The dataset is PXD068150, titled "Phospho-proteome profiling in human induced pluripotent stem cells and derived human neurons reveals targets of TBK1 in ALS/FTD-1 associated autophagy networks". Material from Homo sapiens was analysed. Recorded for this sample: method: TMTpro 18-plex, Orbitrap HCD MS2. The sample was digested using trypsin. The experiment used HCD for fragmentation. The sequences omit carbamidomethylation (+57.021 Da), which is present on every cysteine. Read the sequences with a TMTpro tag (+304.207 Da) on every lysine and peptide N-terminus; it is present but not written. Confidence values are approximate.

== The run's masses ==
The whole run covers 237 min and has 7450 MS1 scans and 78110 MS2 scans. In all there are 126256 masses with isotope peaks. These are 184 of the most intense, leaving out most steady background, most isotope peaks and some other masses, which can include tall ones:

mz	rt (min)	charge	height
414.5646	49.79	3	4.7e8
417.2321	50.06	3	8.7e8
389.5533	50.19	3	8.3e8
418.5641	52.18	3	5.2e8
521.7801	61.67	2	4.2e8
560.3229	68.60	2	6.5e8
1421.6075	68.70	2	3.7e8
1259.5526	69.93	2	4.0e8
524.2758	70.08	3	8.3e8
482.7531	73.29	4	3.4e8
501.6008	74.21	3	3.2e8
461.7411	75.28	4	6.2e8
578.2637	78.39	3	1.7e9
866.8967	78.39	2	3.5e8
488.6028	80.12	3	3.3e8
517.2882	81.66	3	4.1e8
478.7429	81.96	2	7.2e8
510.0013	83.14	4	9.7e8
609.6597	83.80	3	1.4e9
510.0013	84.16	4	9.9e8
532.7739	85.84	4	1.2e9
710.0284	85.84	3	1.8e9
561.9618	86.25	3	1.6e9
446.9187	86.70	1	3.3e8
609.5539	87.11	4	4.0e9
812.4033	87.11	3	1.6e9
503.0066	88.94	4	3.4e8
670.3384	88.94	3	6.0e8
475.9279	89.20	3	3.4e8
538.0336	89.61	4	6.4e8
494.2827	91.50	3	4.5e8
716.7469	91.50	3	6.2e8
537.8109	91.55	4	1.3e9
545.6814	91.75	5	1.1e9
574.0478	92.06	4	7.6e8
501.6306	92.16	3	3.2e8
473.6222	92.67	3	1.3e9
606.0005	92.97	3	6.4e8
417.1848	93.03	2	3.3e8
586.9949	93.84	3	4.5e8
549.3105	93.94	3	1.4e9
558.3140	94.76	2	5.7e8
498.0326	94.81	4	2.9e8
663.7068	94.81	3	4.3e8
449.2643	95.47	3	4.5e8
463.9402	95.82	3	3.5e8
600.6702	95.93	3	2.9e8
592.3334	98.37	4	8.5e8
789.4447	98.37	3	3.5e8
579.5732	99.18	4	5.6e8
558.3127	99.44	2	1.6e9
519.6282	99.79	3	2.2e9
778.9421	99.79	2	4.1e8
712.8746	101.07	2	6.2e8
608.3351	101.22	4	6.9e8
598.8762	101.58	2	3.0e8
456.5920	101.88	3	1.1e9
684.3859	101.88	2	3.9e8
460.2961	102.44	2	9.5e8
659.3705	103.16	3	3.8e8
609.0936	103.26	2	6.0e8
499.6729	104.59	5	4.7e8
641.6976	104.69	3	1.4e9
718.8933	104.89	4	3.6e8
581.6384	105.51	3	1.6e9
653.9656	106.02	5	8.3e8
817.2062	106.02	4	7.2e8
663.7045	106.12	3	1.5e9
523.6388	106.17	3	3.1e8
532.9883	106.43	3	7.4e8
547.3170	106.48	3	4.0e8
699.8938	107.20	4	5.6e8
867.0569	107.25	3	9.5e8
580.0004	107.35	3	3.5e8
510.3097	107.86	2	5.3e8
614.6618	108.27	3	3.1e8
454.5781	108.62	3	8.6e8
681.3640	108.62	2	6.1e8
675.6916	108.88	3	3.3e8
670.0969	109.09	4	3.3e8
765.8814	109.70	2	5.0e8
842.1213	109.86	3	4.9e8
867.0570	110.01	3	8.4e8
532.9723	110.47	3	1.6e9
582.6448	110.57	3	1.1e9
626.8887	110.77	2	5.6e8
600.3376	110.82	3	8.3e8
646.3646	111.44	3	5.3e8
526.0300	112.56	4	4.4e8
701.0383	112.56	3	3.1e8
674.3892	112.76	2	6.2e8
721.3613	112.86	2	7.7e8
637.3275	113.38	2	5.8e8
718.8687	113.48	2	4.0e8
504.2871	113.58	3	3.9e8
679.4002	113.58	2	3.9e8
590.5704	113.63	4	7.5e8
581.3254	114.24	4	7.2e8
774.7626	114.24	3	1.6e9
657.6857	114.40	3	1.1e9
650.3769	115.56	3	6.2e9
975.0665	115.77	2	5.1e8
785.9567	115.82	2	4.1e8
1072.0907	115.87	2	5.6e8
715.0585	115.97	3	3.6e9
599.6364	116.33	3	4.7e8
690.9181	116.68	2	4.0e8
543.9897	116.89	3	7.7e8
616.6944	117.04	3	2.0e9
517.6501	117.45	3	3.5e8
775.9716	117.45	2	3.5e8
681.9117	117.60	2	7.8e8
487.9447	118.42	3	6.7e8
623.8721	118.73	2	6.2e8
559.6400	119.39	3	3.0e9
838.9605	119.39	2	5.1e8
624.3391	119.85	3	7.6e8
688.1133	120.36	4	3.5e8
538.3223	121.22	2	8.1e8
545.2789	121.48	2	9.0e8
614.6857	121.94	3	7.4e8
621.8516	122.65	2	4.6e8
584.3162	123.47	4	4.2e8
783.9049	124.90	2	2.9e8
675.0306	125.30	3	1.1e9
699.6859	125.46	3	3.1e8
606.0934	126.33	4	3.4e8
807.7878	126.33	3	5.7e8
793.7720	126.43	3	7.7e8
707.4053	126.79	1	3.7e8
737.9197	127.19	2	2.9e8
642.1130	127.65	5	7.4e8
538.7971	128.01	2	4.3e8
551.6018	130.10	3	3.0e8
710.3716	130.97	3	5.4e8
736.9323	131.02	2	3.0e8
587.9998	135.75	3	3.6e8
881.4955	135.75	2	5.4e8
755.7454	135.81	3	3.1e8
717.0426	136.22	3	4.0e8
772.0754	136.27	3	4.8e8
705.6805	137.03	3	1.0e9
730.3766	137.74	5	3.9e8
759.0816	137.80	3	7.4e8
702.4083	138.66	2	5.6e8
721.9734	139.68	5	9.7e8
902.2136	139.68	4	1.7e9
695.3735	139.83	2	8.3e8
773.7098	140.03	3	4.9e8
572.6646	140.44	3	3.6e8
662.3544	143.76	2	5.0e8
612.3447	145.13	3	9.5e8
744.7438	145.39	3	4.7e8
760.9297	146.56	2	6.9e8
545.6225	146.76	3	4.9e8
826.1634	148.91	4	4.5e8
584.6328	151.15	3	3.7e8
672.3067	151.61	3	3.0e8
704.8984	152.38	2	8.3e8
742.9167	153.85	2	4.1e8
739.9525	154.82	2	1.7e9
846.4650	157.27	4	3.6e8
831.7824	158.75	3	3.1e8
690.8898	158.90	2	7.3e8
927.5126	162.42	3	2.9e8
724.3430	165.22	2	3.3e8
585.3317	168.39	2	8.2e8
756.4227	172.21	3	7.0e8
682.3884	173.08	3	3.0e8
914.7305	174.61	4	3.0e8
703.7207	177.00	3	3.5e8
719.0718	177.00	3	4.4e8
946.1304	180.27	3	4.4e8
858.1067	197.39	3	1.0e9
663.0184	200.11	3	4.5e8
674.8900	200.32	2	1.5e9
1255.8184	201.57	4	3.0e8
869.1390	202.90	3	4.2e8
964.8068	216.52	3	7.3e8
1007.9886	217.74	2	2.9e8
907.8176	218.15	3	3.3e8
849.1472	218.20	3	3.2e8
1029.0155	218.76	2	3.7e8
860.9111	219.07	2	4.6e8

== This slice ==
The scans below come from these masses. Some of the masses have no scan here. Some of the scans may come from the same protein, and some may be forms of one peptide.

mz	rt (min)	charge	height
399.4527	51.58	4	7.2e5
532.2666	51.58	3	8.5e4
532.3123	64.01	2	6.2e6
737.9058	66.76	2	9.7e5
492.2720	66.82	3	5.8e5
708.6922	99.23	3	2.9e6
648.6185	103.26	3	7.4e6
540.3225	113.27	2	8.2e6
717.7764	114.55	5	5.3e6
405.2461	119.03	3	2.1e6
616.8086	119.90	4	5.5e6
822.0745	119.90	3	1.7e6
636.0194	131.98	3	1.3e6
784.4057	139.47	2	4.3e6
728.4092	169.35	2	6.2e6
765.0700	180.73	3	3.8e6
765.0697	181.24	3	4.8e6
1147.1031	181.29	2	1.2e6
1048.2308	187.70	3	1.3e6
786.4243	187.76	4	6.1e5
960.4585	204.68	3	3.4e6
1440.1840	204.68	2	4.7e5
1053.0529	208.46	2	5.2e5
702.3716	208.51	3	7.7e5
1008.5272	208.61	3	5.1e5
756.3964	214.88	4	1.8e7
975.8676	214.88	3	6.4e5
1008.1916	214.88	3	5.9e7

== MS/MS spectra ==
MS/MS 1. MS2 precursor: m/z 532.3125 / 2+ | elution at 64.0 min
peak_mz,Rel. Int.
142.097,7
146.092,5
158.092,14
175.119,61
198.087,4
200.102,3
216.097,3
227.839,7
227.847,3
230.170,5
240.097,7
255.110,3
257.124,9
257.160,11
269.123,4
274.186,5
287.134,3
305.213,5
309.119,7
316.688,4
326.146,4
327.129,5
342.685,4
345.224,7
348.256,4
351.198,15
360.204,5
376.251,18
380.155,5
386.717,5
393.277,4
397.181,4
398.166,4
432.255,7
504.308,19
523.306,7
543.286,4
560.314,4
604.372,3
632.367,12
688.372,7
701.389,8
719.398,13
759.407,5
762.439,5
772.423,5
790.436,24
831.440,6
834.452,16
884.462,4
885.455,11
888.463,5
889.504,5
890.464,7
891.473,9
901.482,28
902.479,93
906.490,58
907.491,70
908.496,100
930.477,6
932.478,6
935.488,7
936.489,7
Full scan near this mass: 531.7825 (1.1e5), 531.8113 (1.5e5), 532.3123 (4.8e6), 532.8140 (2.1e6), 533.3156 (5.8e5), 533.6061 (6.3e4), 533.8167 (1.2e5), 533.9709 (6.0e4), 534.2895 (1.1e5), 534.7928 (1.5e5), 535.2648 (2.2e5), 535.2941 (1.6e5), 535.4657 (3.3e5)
Marked peaks: y1 +R = 175.119, y2 +V = 274.186, y3 +A = 345.224, y4 +S = 432.255, y5 +Q = 560.314, y6 +Q = 688.372, b1 +A = 376.251, b2 +Q = 504.308, b3 +Q = 632.367, b4 +S = 719.398, b5 +A = 790.436, b6 +V = 889.504, y1-NH3 = 158.092, y2-NH3 = 257.160, y5-NH3 = 543.286, b4-H2O = 701.389, b5-H2O = 772.423, a1 = 348.256, a3 = 604.372, a5 = 762.439, precursor-H2O(2+) = 523.306, internal QSA-H2O = 269.123, internal QSA = 287.134, cleaved tag = 305.213
Proposed sequence: AQQSAVR (99%)

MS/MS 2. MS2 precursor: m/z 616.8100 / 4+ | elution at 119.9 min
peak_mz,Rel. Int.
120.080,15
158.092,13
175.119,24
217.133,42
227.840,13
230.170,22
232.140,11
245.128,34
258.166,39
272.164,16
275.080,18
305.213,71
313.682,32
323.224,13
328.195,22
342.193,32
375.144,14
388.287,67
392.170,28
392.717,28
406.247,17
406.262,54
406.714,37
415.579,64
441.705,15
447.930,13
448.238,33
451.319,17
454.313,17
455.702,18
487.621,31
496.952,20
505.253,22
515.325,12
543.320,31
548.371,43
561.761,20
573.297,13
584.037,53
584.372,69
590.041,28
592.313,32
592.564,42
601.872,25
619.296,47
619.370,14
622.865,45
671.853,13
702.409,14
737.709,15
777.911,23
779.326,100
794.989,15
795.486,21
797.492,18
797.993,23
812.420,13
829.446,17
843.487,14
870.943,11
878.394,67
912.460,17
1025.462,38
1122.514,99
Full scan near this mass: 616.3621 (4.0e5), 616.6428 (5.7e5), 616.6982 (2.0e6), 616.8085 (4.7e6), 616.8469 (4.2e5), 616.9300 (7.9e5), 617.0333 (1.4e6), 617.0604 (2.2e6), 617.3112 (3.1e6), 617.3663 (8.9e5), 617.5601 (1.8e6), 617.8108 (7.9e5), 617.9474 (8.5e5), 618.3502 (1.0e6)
Marked peaks: y1 +R = 175.119, y2 +G = 232.140, y3 +C = 392.170, y4 +I = 505.253, y5 +N = 619.296, y6 +C = 779.326, y7 +V = 878.394, y8 +F = 1025.462, y9 +P = 1122.514, y9(2+) = 561.761, y10(2+) +K = 777.911, y12(2+) +GE = 870.943, b1 +T = 406.262, b2 +H = 543.320, b2(2+) = 272.164, b5(2+) +T(+79.97)GE = 455.702, b6(2+) +K = 671.853, b6(3+) = 448.238, y1-NH3 = 158.092, y3-NH3 = 375.144, y13-H3PO4(2+) = 912.460, b3-H3PO4(2+) = 313.682, b4-H3PO4(2+) = 342.193, b5-H3PO4 = 812.420, b5-H3PO4(2+) = 406.714, b6-H3PO4(2+) = 622.865, a2 = 515.325, precursor-H3PO4(4+) = 592.313, internal PF-CO = 217.133, internal PF = 245.128, internal CN = 275.080, internal GEK = 619.370, F immonium = 120.080, cleaved tag = 305.213, precursor-H3PO4(4+)+i = 592.564
Proposed sequence: THT(+79.97)GEKPFVCNICGR (99%)

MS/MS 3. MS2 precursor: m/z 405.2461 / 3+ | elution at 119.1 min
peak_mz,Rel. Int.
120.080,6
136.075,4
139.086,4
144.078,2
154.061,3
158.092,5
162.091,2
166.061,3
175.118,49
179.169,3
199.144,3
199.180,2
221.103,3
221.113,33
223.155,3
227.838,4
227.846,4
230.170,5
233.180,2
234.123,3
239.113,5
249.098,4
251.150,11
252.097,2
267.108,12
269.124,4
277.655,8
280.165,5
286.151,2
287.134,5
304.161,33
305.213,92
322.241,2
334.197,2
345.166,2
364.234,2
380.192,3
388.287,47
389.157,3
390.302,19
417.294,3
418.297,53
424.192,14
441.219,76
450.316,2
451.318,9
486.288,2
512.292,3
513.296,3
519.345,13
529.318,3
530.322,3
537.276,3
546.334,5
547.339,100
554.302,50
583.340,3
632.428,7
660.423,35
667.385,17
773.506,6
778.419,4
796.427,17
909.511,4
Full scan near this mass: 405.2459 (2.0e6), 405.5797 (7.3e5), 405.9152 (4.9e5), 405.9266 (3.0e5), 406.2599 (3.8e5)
Marked peaks: y1 +R = 175.118, y2 +E = 304.161, y3 +H = 441.219, y3(2+) = 221.113, y4 +L = 554.302, y4(2+) = 277.655, y5 +L = 667.385, y5(2+) = 334.197, y6 +E = 796.427, b1 +L = 418.297, b2 +E = 547.339, b3 +L = 660.423, b4 +L = 773.506, y1-NH3 = 158.092, y2-H2O = 286.151, y2-NH3 = 287.134, y3-NH3 = 424.192, y4-NH3 = 537.276, y6-H2O = 778.419, a1 = 390.302, a2 = 519.345, a3 = 632.428, internal LH-CO = 223.155, internal HE-CO = 239.113, internal HE-H2O = 249.098, internal LH = 251.150, internal HE = 267.108, internal LLH = 364.234, internal LHE = 380.192, cleaved tag = 305.213
Proposed sequence: LELLHER (95%)

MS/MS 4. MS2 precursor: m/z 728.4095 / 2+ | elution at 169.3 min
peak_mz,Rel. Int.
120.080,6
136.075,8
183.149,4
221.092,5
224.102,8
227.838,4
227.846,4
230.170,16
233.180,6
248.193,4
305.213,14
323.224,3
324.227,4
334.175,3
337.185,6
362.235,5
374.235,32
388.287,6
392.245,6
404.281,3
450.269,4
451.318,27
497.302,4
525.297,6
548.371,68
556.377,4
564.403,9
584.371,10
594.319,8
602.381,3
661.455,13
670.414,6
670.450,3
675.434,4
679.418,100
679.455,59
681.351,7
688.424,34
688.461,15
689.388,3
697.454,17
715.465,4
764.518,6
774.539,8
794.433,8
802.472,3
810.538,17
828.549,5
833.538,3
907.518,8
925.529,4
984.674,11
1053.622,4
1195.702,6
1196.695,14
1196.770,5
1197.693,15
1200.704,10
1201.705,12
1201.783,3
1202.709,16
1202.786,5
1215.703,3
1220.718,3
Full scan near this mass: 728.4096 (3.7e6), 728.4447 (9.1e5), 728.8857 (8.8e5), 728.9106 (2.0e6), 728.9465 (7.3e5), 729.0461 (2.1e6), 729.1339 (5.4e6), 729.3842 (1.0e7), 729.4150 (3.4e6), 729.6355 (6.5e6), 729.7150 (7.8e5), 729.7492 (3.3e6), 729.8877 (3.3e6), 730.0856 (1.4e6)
Marked peaks: y1 +K = 451.318, y2 +L = 564.403, y4 +SL = 764.518, b1 +G = 362.235, b2 +Y = 525.297, y5-H3PO4 = 833.538, b3-H3PO4 = 594.319, b4-H3PO4 = 681.351, b5-H3PO4 = 794.433, b6-H3PO4 = 907.518, a2 = 497.302, precursor-H3PO4(2+) = 679.418, Y immonium = 136.075, cleaved tag = 305.213
Proposed sequence: GYS(+79.97)SLLK (98%)

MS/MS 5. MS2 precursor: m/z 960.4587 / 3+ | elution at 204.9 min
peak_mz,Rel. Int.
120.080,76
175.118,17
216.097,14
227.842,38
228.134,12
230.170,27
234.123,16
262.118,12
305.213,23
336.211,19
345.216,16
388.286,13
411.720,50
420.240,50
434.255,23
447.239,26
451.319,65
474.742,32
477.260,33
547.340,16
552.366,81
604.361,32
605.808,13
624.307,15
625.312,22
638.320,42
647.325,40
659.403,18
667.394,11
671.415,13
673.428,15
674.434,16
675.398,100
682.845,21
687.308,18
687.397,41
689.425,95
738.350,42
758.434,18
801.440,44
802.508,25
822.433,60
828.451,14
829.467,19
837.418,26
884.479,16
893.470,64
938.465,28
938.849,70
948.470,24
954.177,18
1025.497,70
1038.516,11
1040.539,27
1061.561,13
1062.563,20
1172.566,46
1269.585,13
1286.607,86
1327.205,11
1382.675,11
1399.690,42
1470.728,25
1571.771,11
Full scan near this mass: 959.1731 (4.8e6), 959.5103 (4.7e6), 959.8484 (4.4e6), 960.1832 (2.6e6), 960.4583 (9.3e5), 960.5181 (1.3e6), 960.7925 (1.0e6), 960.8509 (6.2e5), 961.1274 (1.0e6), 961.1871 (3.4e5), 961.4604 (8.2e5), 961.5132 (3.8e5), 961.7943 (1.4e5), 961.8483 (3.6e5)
Marked peaks: y1 +R = 175.118, y6 = 624.307, y7 +N = 738.350, y8 +V = 837.418, y9 +T = 938.465, y10 +S = 1025.497, y11 +F = 1172.566, y12 +N = 1286.607, y13 +I = 1399.690, y14 +A = 1470.728, y15 +T = 1571.771, b1 +E = 434.255, b2 +L = 547.340, b3 +G = 604.361, b4 +A = 675.398, b5 +M(+15.99) = 822.433, b6 +A = 893.470, b7 +F = 1040.539, y12-NH3 = 1269.585, b5-CH4SO = 758.434, b6-CH4SO = 829.467, internal SAG = 216.097, internal IN = 228.134, internal NF-CO = 234.123, internal NF = 262.118, F immonium = 120.080, cleaved tag = 305.213
Proposed sequence: ELGAM(+15.99)AFS(+79.97)TTAINFSTVNSSAGFR (80%) / ELGAM(+15.99)AFST(+79.97)TAINFSTVNSSAGFR (15%)
Positional isomers that this scan does not fully resolve.
Looks chimeric with: DGPLNM(+15.99)ILDDGGDLTNLIHTK, 3+, precursor 959.52. Ions: y1 = 451.319, b2 = 477.260, y2 = 552.366, b4 = 687.397, y3 = 689.425, b5 = 801.440, y4 = 802.508, b6 = 948.470, b7 = 1061.561

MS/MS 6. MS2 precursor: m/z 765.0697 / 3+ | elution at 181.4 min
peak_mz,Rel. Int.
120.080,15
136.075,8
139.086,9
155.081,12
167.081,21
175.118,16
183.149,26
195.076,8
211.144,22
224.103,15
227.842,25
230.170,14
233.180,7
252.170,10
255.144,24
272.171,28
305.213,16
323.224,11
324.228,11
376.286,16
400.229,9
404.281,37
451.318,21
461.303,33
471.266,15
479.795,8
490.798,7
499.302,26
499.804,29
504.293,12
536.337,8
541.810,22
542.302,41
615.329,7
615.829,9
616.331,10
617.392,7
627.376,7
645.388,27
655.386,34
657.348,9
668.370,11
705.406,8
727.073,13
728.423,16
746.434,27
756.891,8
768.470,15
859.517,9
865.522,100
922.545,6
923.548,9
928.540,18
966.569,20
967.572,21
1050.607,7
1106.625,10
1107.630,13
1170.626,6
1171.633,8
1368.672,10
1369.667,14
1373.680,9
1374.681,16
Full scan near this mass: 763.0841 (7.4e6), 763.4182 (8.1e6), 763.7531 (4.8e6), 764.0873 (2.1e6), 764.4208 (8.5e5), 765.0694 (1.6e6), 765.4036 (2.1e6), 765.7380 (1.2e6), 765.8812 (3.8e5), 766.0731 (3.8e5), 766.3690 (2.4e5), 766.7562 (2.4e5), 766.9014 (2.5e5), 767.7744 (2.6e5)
Marked peaks: y1 +R = 175.118, y2 +P = 272.171, y3 +Q = 400.229, y4 +A = 471.266, y5 +A = 542.302, y6 +L = 655.386, y7 +L = 768.470, y8 +P = 865.522, y9 +T = 966.569, y11 +GM(+15.99) = 1170.626, b1 +V = 404.281, b2 +G = 461.303, b4 +PS = 645.388, b5 +T = 746.434, b6 +L = 859.517, y2-NH3 = 255.144, y11-CH4SO = 1106.625, b4-H2O = 627.376, b5-H2O = 728.423, b7-H3PO4 = 928.540, a1 = 376.286, a4 = 617.392, internal GP = 155.081, internal PL-CO = 183.149, internal PL = 211.144, internal PLL = 324.228, cleaved tag = 305.213, y9+i = 967.572, y11-CH4SO+i = 1107.630, y11+i = 1171.633
Proposed sequence: VGPSTLS(+79.97)PGM(+15.99)TPLLAAQPR (98%)

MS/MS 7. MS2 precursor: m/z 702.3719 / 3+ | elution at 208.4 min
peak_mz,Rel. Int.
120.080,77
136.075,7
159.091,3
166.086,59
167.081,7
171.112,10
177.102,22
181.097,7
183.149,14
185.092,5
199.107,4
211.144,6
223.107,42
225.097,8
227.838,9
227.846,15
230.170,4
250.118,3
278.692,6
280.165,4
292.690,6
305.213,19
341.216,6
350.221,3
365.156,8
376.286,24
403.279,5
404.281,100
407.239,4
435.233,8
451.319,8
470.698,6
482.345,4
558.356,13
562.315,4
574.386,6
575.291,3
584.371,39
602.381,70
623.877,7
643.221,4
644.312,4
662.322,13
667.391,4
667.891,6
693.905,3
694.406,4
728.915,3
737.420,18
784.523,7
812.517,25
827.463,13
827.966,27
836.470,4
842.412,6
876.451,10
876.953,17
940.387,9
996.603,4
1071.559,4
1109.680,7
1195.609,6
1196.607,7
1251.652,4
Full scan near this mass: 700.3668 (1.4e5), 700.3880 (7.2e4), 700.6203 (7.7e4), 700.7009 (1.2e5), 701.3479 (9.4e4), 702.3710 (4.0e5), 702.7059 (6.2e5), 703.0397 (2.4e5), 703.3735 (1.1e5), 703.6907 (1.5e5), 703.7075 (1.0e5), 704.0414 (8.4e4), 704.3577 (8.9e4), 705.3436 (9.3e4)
Marked peaks: y1 +F = 166.086, y2 +G = 223.107, b1 +V = 404.281, b3 +PT = 602.381, b5 +PL = 812.517, b7 +PS = 996.603, b8 +I = 1109.680, b9(2+) +H = 623.877, b10(2+) +S = 667.391, y12-H3PO4 = 1195.609, y16-H2O(2+) = 842.412, b3-H2O = 584.371, b11-H2O(2+) = 693.905, b12-H3PO4(2+) = 737.420, b14-H3PO4(2+) = 836.470, b14-H2O(2+) = 876.451, a1 = 376.286, a3 = 574.386, a5 = 784.523, internal PS-H2O = 167.081, internal LG = 171.112, internal PT-H2O = 181.097, internal PL-CO = 183.149, internal PS = 185.092, internal PT = 199.107, internal PL = 211.144, internal HS = 225.097, internal PSIH = 435.233, F immonium = 120.080, cleaved tag = 305.213, b10(2+)+i = 667.891, b11-H2O(2+)+i = 694.406, b14-H2O(2+)+i = 876.953, y12-H3PO4+i = 1196.607
Proposed sequence: VPTPLPSIHSAS(+79.97)PTLGF (90%) / VPTPLPSIHS(+79.97)ASPTLGF (5%)
Positional isomers that this scan does not fully resolve.

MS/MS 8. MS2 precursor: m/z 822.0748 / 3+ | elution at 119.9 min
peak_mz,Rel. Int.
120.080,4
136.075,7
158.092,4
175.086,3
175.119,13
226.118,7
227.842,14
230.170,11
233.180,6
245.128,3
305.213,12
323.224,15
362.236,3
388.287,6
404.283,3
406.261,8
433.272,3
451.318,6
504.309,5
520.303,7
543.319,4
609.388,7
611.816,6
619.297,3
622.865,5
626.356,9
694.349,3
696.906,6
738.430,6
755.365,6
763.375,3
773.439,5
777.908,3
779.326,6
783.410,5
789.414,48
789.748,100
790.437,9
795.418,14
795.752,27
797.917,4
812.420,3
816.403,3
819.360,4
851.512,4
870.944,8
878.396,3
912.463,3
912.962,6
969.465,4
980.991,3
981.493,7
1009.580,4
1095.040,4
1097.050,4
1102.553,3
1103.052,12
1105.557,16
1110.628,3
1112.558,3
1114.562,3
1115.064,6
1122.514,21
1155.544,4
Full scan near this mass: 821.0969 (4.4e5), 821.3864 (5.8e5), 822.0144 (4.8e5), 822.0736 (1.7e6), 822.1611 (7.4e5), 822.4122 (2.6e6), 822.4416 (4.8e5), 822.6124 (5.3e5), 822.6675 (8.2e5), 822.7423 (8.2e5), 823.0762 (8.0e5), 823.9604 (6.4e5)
The same neutral mass as scan 2, at another charge and at about the same time. The peaks in common include that scan's b2, y1, y5, y6, y7, y9, y10(2+) and y12(2+).
Marked peaks: y1 +R = 175.119, y5 = 619.297, y6 +C = 779.326, y7 +V = 878.396, y9 +PF = 1122.514, y10(2+) +K = 777.908, y12(2+) +GE = 870.944, b1 +T = 406.261, b2 +H = 543.319, y1-NH3 = 158.092, y13-H3PO4(2+) = 912.463, y14-H3PO4(2+) = 980.991, b3-H3PO4 = 626.356, b5-H3PO4 = 812.420, b6-H3PO4(2+) = 622.865, precursor-H3PO4(3+) = 789.414, precursor-NH3(3+) = 816.403, F immonium = 120.080, cleaved tag = 305.213, precursor-H3PO4(3+)+i = 789.748, y13-H3PO4(2+)+i = 912.962
Proposed sequence: THT(+79.97)GEKPFVCNICGR (99%)

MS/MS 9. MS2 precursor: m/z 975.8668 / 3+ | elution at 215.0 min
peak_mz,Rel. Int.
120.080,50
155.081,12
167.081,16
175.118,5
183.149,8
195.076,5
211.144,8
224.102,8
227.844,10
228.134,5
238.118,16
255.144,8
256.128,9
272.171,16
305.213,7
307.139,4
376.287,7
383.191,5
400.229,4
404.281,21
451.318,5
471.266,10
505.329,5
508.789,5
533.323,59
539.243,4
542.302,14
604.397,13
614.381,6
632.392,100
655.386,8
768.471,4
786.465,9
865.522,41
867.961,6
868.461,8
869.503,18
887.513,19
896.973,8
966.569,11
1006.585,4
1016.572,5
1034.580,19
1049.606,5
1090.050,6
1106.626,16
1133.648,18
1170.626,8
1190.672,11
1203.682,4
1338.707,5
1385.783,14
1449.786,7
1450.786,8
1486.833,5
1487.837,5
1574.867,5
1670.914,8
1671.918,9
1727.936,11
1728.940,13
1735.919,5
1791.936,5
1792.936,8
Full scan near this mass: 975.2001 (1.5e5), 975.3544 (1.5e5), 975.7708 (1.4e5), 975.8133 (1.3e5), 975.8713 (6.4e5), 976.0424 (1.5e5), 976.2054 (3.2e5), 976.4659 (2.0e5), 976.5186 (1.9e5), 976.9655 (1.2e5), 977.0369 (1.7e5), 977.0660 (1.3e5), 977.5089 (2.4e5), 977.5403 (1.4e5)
Marked peaks: nothing assigned
Proposed sequence: unidentified

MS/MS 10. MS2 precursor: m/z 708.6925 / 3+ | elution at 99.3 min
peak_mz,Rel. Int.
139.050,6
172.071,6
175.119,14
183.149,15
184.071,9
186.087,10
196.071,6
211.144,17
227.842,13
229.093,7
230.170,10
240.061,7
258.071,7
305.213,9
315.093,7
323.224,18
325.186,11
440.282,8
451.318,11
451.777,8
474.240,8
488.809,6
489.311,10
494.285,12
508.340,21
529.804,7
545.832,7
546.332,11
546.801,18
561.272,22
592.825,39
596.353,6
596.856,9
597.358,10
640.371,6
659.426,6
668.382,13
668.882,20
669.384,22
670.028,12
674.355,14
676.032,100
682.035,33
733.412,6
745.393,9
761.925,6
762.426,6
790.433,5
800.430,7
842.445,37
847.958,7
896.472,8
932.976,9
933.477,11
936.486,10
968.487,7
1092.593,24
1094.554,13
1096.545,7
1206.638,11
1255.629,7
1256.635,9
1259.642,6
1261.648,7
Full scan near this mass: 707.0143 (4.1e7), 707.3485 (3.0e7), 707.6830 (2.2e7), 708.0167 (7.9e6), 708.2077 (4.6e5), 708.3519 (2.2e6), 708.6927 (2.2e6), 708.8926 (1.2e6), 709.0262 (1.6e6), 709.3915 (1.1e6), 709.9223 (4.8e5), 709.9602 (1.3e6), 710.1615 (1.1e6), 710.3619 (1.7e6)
Marked peaks: y1 +R = 175.119, y5 = 474.240, y6 +S = 561.272, y7 +L = 674.355, y8 +A = 745.393, y9 +P = 842.445, b9(2+) = 494.285, b10(2+) +A = 529.804, y11-H3PO4 = 968.487, y13-H3PO4 = 1096.545, b7-NH3 = 800.430, b12-H3PO4(2+) = 592.825, b15-H3PO4(2+) = 733.412, precursor-H3PO4(3+) = 676.032, internal GGG = 172.071, internal AGG = 186.087, internal GGGG = 229.093, cleaved tag = 305.213
Proposed sequence: RAGGGGGLGAGS(+79.97)PALSGGQGR (90%)

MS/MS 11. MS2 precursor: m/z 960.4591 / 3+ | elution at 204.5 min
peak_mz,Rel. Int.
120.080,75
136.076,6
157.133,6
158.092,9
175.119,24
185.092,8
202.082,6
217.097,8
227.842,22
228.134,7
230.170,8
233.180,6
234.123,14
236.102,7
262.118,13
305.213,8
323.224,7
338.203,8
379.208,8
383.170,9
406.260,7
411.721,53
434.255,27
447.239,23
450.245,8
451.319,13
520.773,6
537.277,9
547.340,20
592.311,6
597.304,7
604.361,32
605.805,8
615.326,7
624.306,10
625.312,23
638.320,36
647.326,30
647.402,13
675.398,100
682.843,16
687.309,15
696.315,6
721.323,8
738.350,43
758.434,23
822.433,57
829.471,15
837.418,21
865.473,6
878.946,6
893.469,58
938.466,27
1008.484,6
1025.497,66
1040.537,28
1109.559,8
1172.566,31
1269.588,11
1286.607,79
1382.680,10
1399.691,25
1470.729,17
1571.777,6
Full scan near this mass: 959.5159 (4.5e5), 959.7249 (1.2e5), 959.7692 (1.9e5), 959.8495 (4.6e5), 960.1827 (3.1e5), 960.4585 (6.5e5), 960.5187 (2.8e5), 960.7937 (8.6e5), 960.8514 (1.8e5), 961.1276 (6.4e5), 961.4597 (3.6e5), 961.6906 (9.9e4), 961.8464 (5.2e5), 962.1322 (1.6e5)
Marked peaks: y1 +R = 175.119, y3 +GF = 379.208, y4 +A = 450.245, y5 +S = 537.277, y6 +S = 624.306, y7 +N = 738.350, y8 +V = 837.418, y9 +T = 938.466, y10 +S = 1025.497, y11 +F = 1172.566, y12 +N = 1286.607, y13 +I = 1399.691, y14 +A = 1470.729, y15 +T = 1571.777, b1 +E = 434.255, b2 +L = 547.340, b3 +G = 604.361, b4 +A = 675.398, b5 +M(+15.99) = 822.433, b6 +A = 893.469, b7 +F = 1040.537, y1-NH3 = 158.092, y7-NH3 = 721.323, y12-NH3 = 1269.588, b5-CH4SO = 758.434, b6-CH4SO = 829.471, b8-H3PO4 = 1109.559, b11-H3PO4 = 1382.680, a1 = 406.260, a4 = 647.402, a6 = 865.473, internal NS = 202.082, internal IN = 228.134, internal NF-CO = 234.123, internal NF = 262.118, F immonium = 120.080, cleaved tag = 305.213
Proposed sequence: ELGAM(+15.99)AFS(+79.97)TTAINFSTVNSSAGFR (75%) / ELGAM(+15.99)AFST(+79.97)TAINFSTVNSSAGFR (20%)
Positional isomers that this scan does not fully resolve.

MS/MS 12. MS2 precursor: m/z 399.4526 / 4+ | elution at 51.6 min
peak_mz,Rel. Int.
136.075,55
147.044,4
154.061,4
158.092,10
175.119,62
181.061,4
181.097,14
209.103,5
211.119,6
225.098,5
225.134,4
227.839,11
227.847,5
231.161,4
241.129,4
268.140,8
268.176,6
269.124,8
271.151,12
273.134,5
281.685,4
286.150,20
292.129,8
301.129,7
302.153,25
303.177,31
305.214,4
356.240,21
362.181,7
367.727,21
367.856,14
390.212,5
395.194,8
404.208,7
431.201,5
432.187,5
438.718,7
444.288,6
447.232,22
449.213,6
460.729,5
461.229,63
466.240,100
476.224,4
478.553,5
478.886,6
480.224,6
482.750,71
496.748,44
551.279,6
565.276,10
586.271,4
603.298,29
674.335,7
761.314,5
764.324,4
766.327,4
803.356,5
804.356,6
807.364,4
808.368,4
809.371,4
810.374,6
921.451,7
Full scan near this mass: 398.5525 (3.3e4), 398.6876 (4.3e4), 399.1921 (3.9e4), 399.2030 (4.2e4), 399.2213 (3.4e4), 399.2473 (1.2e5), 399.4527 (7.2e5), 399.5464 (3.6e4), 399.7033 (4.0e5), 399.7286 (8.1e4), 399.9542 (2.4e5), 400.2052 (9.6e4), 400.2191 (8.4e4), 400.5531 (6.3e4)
Marked peaks: y1 +R = 175.119, y2 +Q = 303.177, y3 +Y = 466.240, y4 +H = 603.298, y4(2+) = 302.153, y5 +A = 674.335, b1(2+) +R = 231.161, b4(2+) +ECG = 404.208, b5 +N = 921.451, b5(2+) = 461.229, b6(2+) +A = 496.748, b7(2+) +H = 565.276, y1-NH3 = 158.092, y2-NH3 = 286.150, y3-NH3 = 449.213, y4-NH3 = 586.271, precursor-NH3(4+) = 395.194, internal AH = 209.103, internal HY-CO = 273.134, internal YQ = 292.129, internal HY = 301.129, Y immonium = 136.075, cleaved tag = 305.214
Proposed sequence: RECGNAHYQR (99%)

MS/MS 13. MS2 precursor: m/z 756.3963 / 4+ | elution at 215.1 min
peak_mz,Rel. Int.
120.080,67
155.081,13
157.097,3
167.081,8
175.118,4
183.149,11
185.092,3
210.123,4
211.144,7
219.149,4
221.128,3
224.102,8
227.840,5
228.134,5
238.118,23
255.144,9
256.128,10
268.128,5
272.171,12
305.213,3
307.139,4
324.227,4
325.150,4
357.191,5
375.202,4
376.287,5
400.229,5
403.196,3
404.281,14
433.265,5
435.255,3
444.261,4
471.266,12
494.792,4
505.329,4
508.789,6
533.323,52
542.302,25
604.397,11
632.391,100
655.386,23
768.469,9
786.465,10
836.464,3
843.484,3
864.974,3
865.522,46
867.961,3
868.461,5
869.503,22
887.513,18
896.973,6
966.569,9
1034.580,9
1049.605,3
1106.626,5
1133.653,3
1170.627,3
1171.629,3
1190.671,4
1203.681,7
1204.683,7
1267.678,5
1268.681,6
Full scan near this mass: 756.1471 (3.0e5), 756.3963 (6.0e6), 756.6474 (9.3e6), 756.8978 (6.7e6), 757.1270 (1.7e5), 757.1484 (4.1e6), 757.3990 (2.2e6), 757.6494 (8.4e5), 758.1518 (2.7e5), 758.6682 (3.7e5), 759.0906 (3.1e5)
Relative to scan 6, this peptide measures about 729.37 Da heavier. The peaks in common include that scan's y3, y4, y5, y6, y7, y8, y9 and y11. Shifted by that mass: scan 6's b2 to 1190.671 (b9 here).
Marked peaks: y1 +R = 175.118, y2 +P = 272.171, y3 +Q = 400.229, y4 +A = 471.266, y5 +A = 542.302, y6 +L = 655.386, y7 +L = 768.469, y8 +P = 865.522, y8(2+) = 433.265, y9 +T = 966.569, y11 +GM(+15.99) = 1170.627, y12 +P = 1267.678, b1 +V = 404.281, b2 +E = 533.323, b3 +V = 632.391, b5 +PG = 786.465, b6 +T = 887.513, b7 +F = 1034.580, b8 +V = 1133.653, b9 +G = 1190.671, y2-NH3 = 255.144, y10-CH4SO = 1049.605, y11-CH4SO = 1106.626, y12-CH4SO = 1203.681, y17-H3PO4(2+) = 867.961, b6-H2O = 869.503, a1 = 376.287, a2 = 505.329, a3 = 604.397, internal PG = 155.081, internal VG = 157.097, internal PS-H2O = 167.081, internal PL-CO = 183.149, internal PS = 185.092, internal PL = 211.144, internal PGT-H2O = 238.118, internal PGT = 256.128, internal PLL = 324.227, internal PGTF = 403.196, F immonium = 120.080, cleaved tag = 305.213, y17-H3PO4(2+)+i = 868.461, y11+i = 1171.629, y12-CH4SO+i = 1204.683, y12+i = 1268.681
Proposed sequence: VEVPGTFVGPSTLS(+79.97)PGM(+15.99)TPLLAAQPR (80%) / VEVPGTFVGPS(+79.97)TLSPGM(+15.99)TPLLAAQPR (15%) / VEVPGTFVGPST(+79.97)LSPGM(+15.99)TPLLAAQPR (5%)
Positional isomers that this scan does not fully resolve.

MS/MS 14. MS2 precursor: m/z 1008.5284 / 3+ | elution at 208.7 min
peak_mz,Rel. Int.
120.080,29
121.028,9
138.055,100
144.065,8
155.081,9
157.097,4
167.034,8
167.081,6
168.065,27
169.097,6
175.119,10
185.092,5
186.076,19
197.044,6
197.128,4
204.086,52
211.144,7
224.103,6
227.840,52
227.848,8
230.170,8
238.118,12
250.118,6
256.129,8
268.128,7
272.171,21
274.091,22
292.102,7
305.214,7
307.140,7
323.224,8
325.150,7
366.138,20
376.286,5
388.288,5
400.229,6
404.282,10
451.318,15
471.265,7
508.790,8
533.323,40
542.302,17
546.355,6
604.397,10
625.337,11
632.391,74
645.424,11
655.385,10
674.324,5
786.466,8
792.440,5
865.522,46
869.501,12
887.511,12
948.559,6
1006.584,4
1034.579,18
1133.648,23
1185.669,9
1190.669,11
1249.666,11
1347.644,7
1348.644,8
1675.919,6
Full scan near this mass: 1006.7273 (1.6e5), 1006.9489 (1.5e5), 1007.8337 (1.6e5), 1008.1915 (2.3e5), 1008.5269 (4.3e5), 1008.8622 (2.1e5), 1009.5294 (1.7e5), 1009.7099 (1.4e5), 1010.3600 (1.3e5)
Marked peaks: y1 +R = 175.119, y2 +P = 272.171, y3 +Q = 400.229, y4 +A = 471.265, y5 +A = 542.302, y6 +L = 655.385, y8 +PL = 865.522, y12 = 1347.644, y12(2+) = 674.324, b1 +V = 404.282, b2 +E = 533.323, b3 +V = 632.391, b5 +PG = 786.466, b6 +T = 887.511, b7 +F = 1034.579, b8 +V = 1133.648, b9 +G = 1190.669, b14 = 1675.919, y9-H3PO4 = 948.559, y12-H3PO4 = 1249.666, y12-H3PO4(2+) = 625.337, b6-H2O = 869.501, a1 = 376.286, a3 = 604.397, a7 = 1006.584, internal PG = 155.081, internal VG = 157.097, internal PS-H2O = 167.081, internal PS = 185.092, internal VP = 197.128, internal PL = 211.144, internal PGT-H2O = 238.118, internal PGT = 256.129, F immonium = 120.080, cleaved tag = 305.214, y12+i = 1348.644
Proposed sequence: VEVPGTFVGPSTLSPGM(+15.99)T(+79.97)PLLAAQPR picked at isotope +1 (80%) / VEVPGTFVGPSTLSP(+15.99)GMT(+79.97)PLLAAQPR picked at isotope +1 (20%)
Positional isomers that this scan does not fully resolve.

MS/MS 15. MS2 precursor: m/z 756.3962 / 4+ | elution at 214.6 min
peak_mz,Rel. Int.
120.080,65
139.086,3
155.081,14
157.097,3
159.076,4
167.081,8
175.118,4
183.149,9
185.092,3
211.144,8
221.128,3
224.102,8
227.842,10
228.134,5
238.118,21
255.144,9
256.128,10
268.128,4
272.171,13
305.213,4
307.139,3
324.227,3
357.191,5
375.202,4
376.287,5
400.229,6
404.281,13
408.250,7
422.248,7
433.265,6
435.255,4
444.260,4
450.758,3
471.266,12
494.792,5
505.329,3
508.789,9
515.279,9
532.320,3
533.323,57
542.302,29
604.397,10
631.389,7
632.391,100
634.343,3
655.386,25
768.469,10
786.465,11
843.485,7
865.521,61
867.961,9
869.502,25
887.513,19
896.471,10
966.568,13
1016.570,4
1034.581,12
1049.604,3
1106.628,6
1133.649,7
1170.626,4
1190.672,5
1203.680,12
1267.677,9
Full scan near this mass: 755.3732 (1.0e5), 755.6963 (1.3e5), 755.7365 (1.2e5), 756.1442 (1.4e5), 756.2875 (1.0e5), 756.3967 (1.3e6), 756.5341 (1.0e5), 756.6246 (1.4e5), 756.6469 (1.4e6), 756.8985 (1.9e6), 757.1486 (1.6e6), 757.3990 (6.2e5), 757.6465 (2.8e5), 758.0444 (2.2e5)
Against scan 6, this peptide measures about 729.37 Da heavier. Shared peaks include that scan's y3, y4, y5, y6, y7, y8, y9 and y11. Moved by the same mass: scan 6's b2 to 1190.672 (b9 here).
Marked peaks: y1 +R = 175.118, y2 +P = 272.171, y3 +Q = 400.229, y4 +A = 471.266, y5 +A = 542.302, y6 +L = 655.386, y7 +L = 768.469, y8 +P = 865.521, y8(2+) = 433.265, y9 +T = 966.568, y11 +GM(+15.99) = 1170.626, y12 +P = 1267.677, y12(2+) = 634.343, b1 +V = 404.281, b2 +E = 533.323, b3 +V = 632.391, b5 +PG = 786.465, b6 +T = 887.513, b7 +F = 1034.581, b8 +V = 1133.649, b9 +G = 1190.672, y2-NH3 = 255.144, y10-CH4SO = 1049.604, y11-CH4SO = 1106.628, y12-CH4SO = 1203.680, y17-H3PO4(2+) = 867.961, y18-H3PO4(2+) = 896.471, b6-H2O = 869.502, b7-H2O = 1016.570, a1 = 376.287, a2 = 505.329, a3 = 604.397, internal PG = 155.081, internal VG = 157.097, internal GT = 159.076, internal PS-H2O = 167.081, internal PL-CO = 183.149, internal PS = 185.092, internal PL = 211.144, internal PGT-H2O = 238.118, internal PGT = 256.128, internal PLL = 324.227, F immonium = 120.080, cleaved tag = 305.213
Proposed sequence: VEVPGTFVGPSTLS(+79.97)PGM(+15.99)TPLLAAQPR (70%) / VEVPGTFVGPS(+79.97)TLSPGM(+15.99)TPLLAAQPR (15%) / VEVPGTFVGPST(+79.97)LSPGM(+15.99)TPLLAAQPR (10%)
Positional isomers that this scan does not fully resolve.

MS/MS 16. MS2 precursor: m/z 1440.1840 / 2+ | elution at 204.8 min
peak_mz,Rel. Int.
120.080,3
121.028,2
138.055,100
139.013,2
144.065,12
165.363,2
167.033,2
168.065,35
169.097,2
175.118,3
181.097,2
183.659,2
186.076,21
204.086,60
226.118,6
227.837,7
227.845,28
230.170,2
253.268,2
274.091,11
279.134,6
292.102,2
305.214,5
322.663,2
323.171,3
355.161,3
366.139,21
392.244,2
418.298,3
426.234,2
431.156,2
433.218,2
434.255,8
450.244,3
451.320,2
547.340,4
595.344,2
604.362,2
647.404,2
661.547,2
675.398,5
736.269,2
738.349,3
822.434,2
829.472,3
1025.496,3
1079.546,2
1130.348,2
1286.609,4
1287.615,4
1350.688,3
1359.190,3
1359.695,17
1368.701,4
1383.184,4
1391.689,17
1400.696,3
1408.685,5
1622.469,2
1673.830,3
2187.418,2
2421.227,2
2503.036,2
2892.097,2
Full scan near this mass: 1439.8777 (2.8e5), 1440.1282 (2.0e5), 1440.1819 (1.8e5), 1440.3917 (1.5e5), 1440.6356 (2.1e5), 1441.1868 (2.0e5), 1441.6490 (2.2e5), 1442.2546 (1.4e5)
Marked peaks: y1 +R = 175.118, y4 +AGF = 450.244, y7 +NSS = 738.349, y10 +STV = 1025.496, y12 +NF = 1286.609, b1 +E = 434.255, b2 +L = 547.340, b3 +G = 604.362, b4 +A = 675.398, b5 +M(+15.99) = 822.434, y4-NH3 = 433.218, b6-CH4SO = 829.472, a4 = 647.404, F immonium = 120.080, cleaved tag = 305.214, y12+i = 1287.615
Proposed sequence: ELGAM(+15.99)AFS(+79.97)TTAINFSTVNSSAGFR (50%) / ELGAM(+15.99)AFST(+79.97)TAINFSTVNSSAGFR (20%) / ELGAM(+15.99)AFSTT(+79.97)AINFSTVNSSAGFR (20%)
Positional isomers that this scan does not fully resolve.

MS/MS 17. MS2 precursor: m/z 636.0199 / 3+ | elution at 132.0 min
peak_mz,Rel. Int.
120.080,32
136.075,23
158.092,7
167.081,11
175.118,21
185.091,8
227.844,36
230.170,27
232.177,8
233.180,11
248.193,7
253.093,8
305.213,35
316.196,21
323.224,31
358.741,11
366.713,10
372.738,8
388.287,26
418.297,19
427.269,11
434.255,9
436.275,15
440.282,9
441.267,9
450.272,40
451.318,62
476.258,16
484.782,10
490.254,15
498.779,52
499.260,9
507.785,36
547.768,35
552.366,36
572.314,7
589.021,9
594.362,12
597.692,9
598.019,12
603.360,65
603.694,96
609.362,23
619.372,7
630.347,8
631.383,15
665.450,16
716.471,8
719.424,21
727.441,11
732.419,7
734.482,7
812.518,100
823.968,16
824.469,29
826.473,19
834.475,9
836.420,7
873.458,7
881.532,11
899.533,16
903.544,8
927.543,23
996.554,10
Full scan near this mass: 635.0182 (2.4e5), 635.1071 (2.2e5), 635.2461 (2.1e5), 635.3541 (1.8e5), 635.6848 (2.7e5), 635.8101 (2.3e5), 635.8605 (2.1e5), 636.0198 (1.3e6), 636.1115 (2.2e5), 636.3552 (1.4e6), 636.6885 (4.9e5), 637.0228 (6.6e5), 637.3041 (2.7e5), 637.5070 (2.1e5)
Marked peaks: y1 +K = 451.318, y2 +T = 552.366, y3 +L = 665.450, y4 +F = 812.518, y5 +D = 927.543, b5(2+) = 490.254, b6(2+) +D = 547.768, b3-H3PO4 = 631.383, b3-H3PO4(2+) = 316.196, b4-H3PO4(2+) = 372.738, b5-H3PO4 = 881.532, b5-H3PO4(2+) = 441.267, b6-H3PO4 = 996.554, b6-H3PO4(2+) = 498.779, b7-H3PO4(2+) = 572.314, precursor-H3PO4(3+) = 603.360, precursor-NH3(3+) = 630.347, F immonium = 120.080, cleaved tag = 305.213, precursor-H3PO4(3+)+i = 603.694
Proposed sequence: RTS(+79.97)IHDFLTK (70%) / RT(+79.97)SIHDFLTK (30%)
Positional isomers that this scan does not fully resolve.

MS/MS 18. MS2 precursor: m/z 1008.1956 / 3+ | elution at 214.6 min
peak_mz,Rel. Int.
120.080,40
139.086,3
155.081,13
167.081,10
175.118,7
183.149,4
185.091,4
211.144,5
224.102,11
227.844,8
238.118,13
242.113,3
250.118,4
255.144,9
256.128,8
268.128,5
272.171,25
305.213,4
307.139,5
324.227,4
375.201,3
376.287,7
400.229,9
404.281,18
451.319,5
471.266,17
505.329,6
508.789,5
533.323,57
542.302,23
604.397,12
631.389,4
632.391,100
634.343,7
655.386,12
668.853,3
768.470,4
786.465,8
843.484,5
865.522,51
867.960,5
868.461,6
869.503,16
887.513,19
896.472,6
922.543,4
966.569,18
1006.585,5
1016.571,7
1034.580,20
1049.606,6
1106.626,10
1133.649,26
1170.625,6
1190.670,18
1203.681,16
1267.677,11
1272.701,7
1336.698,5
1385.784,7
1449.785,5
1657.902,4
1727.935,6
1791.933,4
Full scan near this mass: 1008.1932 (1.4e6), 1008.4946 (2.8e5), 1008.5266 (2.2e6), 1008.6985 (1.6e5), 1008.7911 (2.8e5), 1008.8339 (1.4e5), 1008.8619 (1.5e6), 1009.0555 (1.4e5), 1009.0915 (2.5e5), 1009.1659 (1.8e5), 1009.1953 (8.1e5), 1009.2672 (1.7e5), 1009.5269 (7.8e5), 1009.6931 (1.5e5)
Compared with scan 6, this peptide measures about 729.38 Da heavier. Shared peaks include scan 6's y3, y4, y5, y6, y7, y8, y9 and y11. Shifted by that mass: that scan's b2 to 1190.670 (b9 here).
Marked peaks: y1 +R = 175.118, y2 +P = 272.171, y3 +Q = 400.229, y4 +A = 471.266, y5 +A = 542.302, y6 +L = 655.386, y7 +L = 768.470, y8 +P = 865.522, y9 +T = 966.569, y11 +GM(+15.99) = 1170.625, y12 +P = 1267.677, y12(2+) = 634.343, b1 +V = 404.281, b2 +E = 533.323, b3 +V = 632.391, b5 +PG = 786.465, b6 +T = 887.513, b7 +F = 1034.580, b8 +V = 1133.649, b9 +G = 1190.670, y2-NH3 = 255.144, y10-CH4SO = 1049.606, y11-CH4SO = 1106.626, y12-CH4SO = 1203.681, y13-H3PO4 = 1336.698, y13-H3PO4(2+) = 668.853, y14-H3PO4 = 1449.785, y17-H3PO4(2+) = 867.960, y18-H3PO4 = 1791.933, y18-H3PO4(2+) = 896.472, b6-H2O = 869.503, b7-H2O = 1016.571, b14-H3PO4 = 1657.902, a1 = 376.287, a2 = 505.329, a3 = 604.397, a7 = 1006.585, internal PG = 155.081, internal PS-H2O = 167.081, internal PL-CO = 183.149, internal PS = 185.091, internal PL = 211.144, internal GPS-H2O = 224.102, internal PGT-H2O = 238.118, internal GPS = 242.113, internal PGT = 256.128, internal PLL = 324.227, F immonium = 120.080, cleaved tag = 305.213, y17-H3PO4(2+)+i = 868.461
Proposed sequence: VEVPGTFVGPSTLS(+79.97)PGM(+15.99)TPLLAAQPR (98%)

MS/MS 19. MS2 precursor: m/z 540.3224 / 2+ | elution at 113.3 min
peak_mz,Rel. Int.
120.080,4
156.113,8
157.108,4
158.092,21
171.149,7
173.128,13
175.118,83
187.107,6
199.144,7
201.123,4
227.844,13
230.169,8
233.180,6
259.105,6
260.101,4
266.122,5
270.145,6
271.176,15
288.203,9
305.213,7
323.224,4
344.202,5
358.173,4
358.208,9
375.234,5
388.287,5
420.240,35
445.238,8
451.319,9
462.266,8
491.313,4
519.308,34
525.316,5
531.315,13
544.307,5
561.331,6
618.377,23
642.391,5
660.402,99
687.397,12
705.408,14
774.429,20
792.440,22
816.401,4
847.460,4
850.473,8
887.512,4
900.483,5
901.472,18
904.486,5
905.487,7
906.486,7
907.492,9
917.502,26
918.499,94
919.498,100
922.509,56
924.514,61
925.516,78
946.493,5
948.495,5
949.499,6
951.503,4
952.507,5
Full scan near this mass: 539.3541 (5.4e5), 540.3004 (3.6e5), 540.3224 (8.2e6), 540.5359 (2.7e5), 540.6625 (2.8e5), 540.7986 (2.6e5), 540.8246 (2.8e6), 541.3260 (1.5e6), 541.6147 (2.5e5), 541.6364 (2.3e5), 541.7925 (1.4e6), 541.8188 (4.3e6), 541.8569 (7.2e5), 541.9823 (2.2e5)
Marked peaks: y1 +R = 175.118, y2 +L = 288.203, y3 +S = 375.234, y4 +S = 462.266, y5 +V = 561.331, y6 +V = 660.402, b1 +D = 420.240, b2 +V = 519.308, b3 +V = 618.377, b4 +S = 705.408, b5 +S = 792.440, y1-H2O = 157.108, y1-NH3 = 158.092, y2-NH3 = 271.176, y3-NH3 = 358.208, y4-NH3 = 445.238, y5-NH3 = 544.307, y6-H2O = 642.391, b4-H2O = 687.397, b5-H2O = 774.429, b6-H2O = 887.512, a2 = 491.313, precursor-H2O(2+) = 531.315, internal VV-CO = 171.149, internal SL-CO = 173.128, internal VS = 187.107, internal VV = 199.144, internal SL = 201.123, cleaved tag = 305.213
Proposed sequence: DVVSSLR (99%)

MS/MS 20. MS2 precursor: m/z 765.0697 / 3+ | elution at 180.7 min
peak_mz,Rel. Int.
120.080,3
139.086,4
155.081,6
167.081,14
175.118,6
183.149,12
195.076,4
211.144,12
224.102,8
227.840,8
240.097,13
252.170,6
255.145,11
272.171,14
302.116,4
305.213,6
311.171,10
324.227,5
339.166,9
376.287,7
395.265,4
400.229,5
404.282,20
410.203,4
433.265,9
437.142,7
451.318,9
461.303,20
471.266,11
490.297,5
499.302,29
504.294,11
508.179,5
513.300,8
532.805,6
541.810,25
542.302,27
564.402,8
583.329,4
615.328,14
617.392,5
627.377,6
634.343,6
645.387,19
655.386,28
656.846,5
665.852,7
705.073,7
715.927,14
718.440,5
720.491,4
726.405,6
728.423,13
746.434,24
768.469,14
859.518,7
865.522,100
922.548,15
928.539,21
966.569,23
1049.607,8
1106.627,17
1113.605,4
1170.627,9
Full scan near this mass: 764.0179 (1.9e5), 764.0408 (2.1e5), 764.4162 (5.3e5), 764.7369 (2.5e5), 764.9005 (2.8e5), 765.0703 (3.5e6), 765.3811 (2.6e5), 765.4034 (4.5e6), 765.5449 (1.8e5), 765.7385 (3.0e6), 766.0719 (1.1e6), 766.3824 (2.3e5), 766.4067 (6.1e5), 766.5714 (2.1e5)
Same precursor as scan 6. Recurring here: that scan's y3, y4, y5, y6, y7, y8, y9 and y11.
Marked peaks: y1 +R = 175.118, y2 +P = 272.171, y3 +Q = 400.229, y4 +A = 471.266, y5 +A = 542.302, y6 +L = 655.386, y7 +L = 768.469, y8 +P = 865.522, y8(2+) = 433.265, y9 +T = 966.569, y10 +M(+15.99) = 1113.605, y11 +G = 1170.627, y12(2+) +P = 634.343, b1 +V = 404.282, b2 +G = 461.303, b4 +PS = 645.387, b5 +T = 746.434, b6 +L = 859.518, y2-NH3 = 255.145, y10-CH4SO = 1049.607, y11-CH4SO = 1106.627, b4-H2O = 627.377, b5-H2O = 728.423, b7-H3PO4 = 928.539, a1 = 376.287, a4 = 617.392, a5 = 718.440, internal GP = 155.081, internal PL-CO = 183.149, internal PL = 211.144, internal PGM(+15.99) = 302.116, internal PLL = 324.227, internal PLLA = 395.265, cleaved tag = 305.213
Proposed sequence: VGPSTLS(+79.97)PGM(+15.99)TPLLAAQPR (99%)

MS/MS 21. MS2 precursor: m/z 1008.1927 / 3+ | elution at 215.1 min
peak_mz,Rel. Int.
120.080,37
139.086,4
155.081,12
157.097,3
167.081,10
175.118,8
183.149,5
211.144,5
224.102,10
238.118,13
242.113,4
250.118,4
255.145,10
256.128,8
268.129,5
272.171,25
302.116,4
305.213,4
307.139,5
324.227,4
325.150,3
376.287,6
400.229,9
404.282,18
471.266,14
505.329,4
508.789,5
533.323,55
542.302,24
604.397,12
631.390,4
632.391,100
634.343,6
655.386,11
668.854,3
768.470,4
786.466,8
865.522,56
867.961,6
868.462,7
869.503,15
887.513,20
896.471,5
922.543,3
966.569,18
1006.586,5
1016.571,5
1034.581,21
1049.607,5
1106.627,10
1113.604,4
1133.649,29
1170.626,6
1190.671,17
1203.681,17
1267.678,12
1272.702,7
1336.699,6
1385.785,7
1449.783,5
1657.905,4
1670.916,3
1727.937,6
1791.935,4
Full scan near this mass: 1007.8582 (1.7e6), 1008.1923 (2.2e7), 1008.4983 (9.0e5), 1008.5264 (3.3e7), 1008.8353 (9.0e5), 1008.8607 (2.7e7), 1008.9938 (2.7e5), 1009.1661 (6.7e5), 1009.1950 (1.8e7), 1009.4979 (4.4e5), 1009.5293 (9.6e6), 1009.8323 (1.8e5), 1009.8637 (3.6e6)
The same precursor as scan 18. Shared peaks include that scan's y5, y6, y7, y8, y9, y11, y12 and y12(2+).
Marked peaks: y1 +R = 175.118, y2 +P = 272.171, y3 +Q = 400.229, y4 +A = 471.266, y5 +A = 542.302, y6 +L = 655.386, y7 +L = 768.470, y8 +P = 865.522, y9 +T = 966.569, y10 +M(+15.99) = 1113.604, y11 +G = 1170.626, y12 +P = 1267.678, y12(2+) = 634.343, b1 +V = 404.282, b2 +E = 533.323, b3 +V = 632.391, b5 +PG = 786.466, b6 +T = 887.513, b7 +F = 1034.581, b8 +V = 1133.649, b9 +G = 1190.671, y2-NH3 = 255.145, y10-CH4SO = 1049.607, y11-CH4SO = 1106.627, y12-CH4SO = 1203.681, y13-H3PO4 = 1336.699, y13-H3PO4(2+) = 668.854, y14-H3PO4 = 1449.783, y17-H3PO4(2+) = 867.961, y18-H3PO4 = 1791.935, y18-H3PO4(2+) = 896.471, b6-H2O = 869.503, b7-H2O = 1016.571, b14-H3PO4 = 1657.905, a1 = 376.287, a2 = 505.329, a3 = 604.397, a7 = 1006.586, internal PG = 155.081, internal VG = 157.097, internal PL-CO = 183.149, internal PL = 211.144, internal GPS-H2O = 224.102, internal PGT-H2O = 238.118, internal GPS = 242.113, internal PGT = 256.128, internal PGM(+15.99) = 302.116, internal PLL = 324.227, F immonium = 120.080, cleaved tag = 305.213, y17-H3PO4(2+)+i = 868.462
Proposed sequence: VEVPGTFVGPSTLS(+79.97)PGM(+15.99)TPLLAAQPR (99%)

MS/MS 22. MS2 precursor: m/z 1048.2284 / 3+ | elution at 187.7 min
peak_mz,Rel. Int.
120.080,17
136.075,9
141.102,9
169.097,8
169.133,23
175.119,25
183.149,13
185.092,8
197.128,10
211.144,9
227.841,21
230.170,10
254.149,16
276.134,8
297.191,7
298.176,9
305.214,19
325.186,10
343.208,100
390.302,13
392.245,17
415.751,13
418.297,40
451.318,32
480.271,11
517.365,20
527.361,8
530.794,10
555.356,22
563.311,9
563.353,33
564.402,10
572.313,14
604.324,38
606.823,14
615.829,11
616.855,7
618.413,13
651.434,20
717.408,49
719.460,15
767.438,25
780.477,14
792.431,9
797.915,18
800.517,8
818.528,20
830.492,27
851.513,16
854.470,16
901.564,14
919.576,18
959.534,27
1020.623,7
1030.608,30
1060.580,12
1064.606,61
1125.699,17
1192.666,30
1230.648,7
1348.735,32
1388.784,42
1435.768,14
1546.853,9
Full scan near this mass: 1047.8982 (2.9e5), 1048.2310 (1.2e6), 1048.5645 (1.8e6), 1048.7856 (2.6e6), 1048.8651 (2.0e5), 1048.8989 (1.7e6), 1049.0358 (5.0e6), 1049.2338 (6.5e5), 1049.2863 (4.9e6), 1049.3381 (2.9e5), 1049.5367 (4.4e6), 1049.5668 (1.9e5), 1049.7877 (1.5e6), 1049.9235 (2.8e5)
Marked peaks: y1 +K = 451.318, y2 +I = 564.402, y3 +S = 651.434, y4 +E = 780.477, y5 +A = 851.513, y10 = 1348.735, y11 +S = 1435.768, b1 +S = 392.245, b3 +PD = 604.324, b4 +I = 717.408, b5 +L = 830.492, b6 +E = 959.534, b7 +T = 1060.580, b9-H2O = 1230.648, internal LSP = 298.176, F immonium = 120.080, cleaved tag = 305.214
Proposed sequence: SPDILETTSFQALSPANSQAESIK (99%)

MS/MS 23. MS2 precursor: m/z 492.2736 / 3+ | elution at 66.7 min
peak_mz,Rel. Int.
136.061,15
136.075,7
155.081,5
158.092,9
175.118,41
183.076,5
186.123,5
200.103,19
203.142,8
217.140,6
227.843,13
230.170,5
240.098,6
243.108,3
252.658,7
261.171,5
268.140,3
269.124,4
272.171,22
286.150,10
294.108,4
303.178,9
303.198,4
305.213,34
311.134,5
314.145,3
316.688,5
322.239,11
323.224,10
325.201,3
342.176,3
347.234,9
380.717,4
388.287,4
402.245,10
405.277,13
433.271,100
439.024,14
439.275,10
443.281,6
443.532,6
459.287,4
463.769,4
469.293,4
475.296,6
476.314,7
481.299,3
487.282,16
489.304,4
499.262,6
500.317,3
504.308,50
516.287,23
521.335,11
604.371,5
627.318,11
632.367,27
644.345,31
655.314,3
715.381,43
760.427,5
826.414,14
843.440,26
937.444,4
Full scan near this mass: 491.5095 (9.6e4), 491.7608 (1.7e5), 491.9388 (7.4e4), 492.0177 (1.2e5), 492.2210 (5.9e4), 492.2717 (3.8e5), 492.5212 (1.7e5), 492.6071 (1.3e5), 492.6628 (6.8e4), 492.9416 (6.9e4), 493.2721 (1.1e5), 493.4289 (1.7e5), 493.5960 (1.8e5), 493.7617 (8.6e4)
Marked peaks: y1 +R = 175.118, y2 +Q = 303.178, y3 +V = 402.245, y4 +N = 516.287, y5 +Q = 644.345, y6 +A = 715.381, y7 +Q = 843.440, b1 +Q = 433.271, b2 +A = 504.308, b3 +Q = 632.367, b4 +Q = 760.427, y1-NH3 = 158.092, y2-NH3 = 286.150, y4-NH3 = 499.262, y5-NH3 = 627.318, y7-NH3 = 826.414, b2-NH3 = 487.282, a1 = 405.277, a2 = 476.314, a3 = 604.371, internal AQ = 200.103, internal QN = 243.108, internal AQN = 314.145, internal QNV = 342.176, cleaved tag = 305.213
Proposed sequence: QAQQAQNVQR (99%)

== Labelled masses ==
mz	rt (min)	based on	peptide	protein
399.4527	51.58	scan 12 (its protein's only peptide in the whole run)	RECGNAHYQR	FKBP8 (rests on one peptide)
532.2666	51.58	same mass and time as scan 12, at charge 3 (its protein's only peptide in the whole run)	RECGNAHYQR	FKBP8 (rests on one peptide)
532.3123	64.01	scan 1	AQQSAVR	PPAN
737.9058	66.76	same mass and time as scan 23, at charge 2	QAQQAQNVQR	PPAN
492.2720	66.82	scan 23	QAQQAQNVQR	PPAN
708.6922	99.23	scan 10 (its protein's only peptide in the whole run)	RAGGGGGLGAGS(+79.97)PALSGGQGR	RAB12 (rests on one peptide)
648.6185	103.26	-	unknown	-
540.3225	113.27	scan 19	DVVSSLR	PPAN
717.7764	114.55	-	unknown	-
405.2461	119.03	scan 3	LELLHER	CCDC88A
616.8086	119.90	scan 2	THT(+79.97)GEKPFVCNICGR	SALL4
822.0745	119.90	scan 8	THT(+79.97)GEKPFVCNICGR	SALL4
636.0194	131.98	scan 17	RTS(+79.97)IHDFLTK (site uncertain)	CCDC88A
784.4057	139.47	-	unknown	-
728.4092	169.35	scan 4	GYS(+79.97)SLLK	DDX5
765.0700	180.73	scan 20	VGPSTLS(+79.97)PGM(+15.99)TPLLAAQPR	SALL4
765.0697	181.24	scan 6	VGPSTLS(+79.97)PGM(+15.99)TPLLAAQPR	SALL4
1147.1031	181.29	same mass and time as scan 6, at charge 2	VGPSTLS(+79.97)PGM(+15.99)TPLLAAQPR	SALL4
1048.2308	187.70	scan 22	SPDILETTSFQALSPANSQAESIK	SALL4
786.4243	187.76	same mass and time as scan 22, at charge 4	SPDILETTSFQALSPANSQAESIK	SALL4
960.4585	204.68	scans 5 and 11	ELGAM(+15.99)AFS(+79.97)TTAINFSTVNSSAGFR (site uncertain)	CCDC88A
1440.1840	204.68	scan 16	ELGAM(+15.99)AFS(+79.97)TTAINFSTVNSSAGFR (site uncertain)	CCDC88A
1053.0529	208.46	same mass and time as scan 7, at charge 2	VPTPLPSIHSAS(+79.97)PTLGF (site uncertain)	SALL4
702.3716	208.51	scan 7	VPTPLPSIHSAS(+79.97)PTLGF (site uncertain)	SALL4
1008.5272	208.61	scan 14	VEVPGTFVGPSTLSPGM(+15.99)T(+79.97)PLLAAQPR picked at isotope +1 (site uncertain)	SALL4
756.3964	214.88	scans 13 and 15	VEVPGTFVGPSTLS(+79.97)PGM(+15.99)TPLLAAQPR (site uncertain)	SALL4
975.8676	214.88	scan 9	unknown	-
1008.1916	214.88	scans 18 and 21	VEVPGTFVGPSTLS(+79.97)PGM(+15.99)TPLLAAQPR	SALL4

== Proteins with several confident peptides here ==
- Scans 1, 19 and 23: 3 peptides of Suppressor of SWI4 1 homolog (PPAN, Q9NQ55). These scans cover residues 120-126, 265-271 and 326-335 of its 473 residues.
- Scans 2, 6, 7, 8, 13, 14, 15, 18, 20, 21 and 22: 5 peptides of Sal-like protein 4 (SALL4, Q9UJQ4). These scans cover residues 708-724, 776-799, 839-864 and 891-905 of its 1053 residues.
- Scans 3, 5, 11, 16 and 17: 3 peptides of Girdin (CCDC88A, Q3V6T2). These scans cover residues 1163-1169, 1526-1549 and 1818-1827 of its 1871 residues.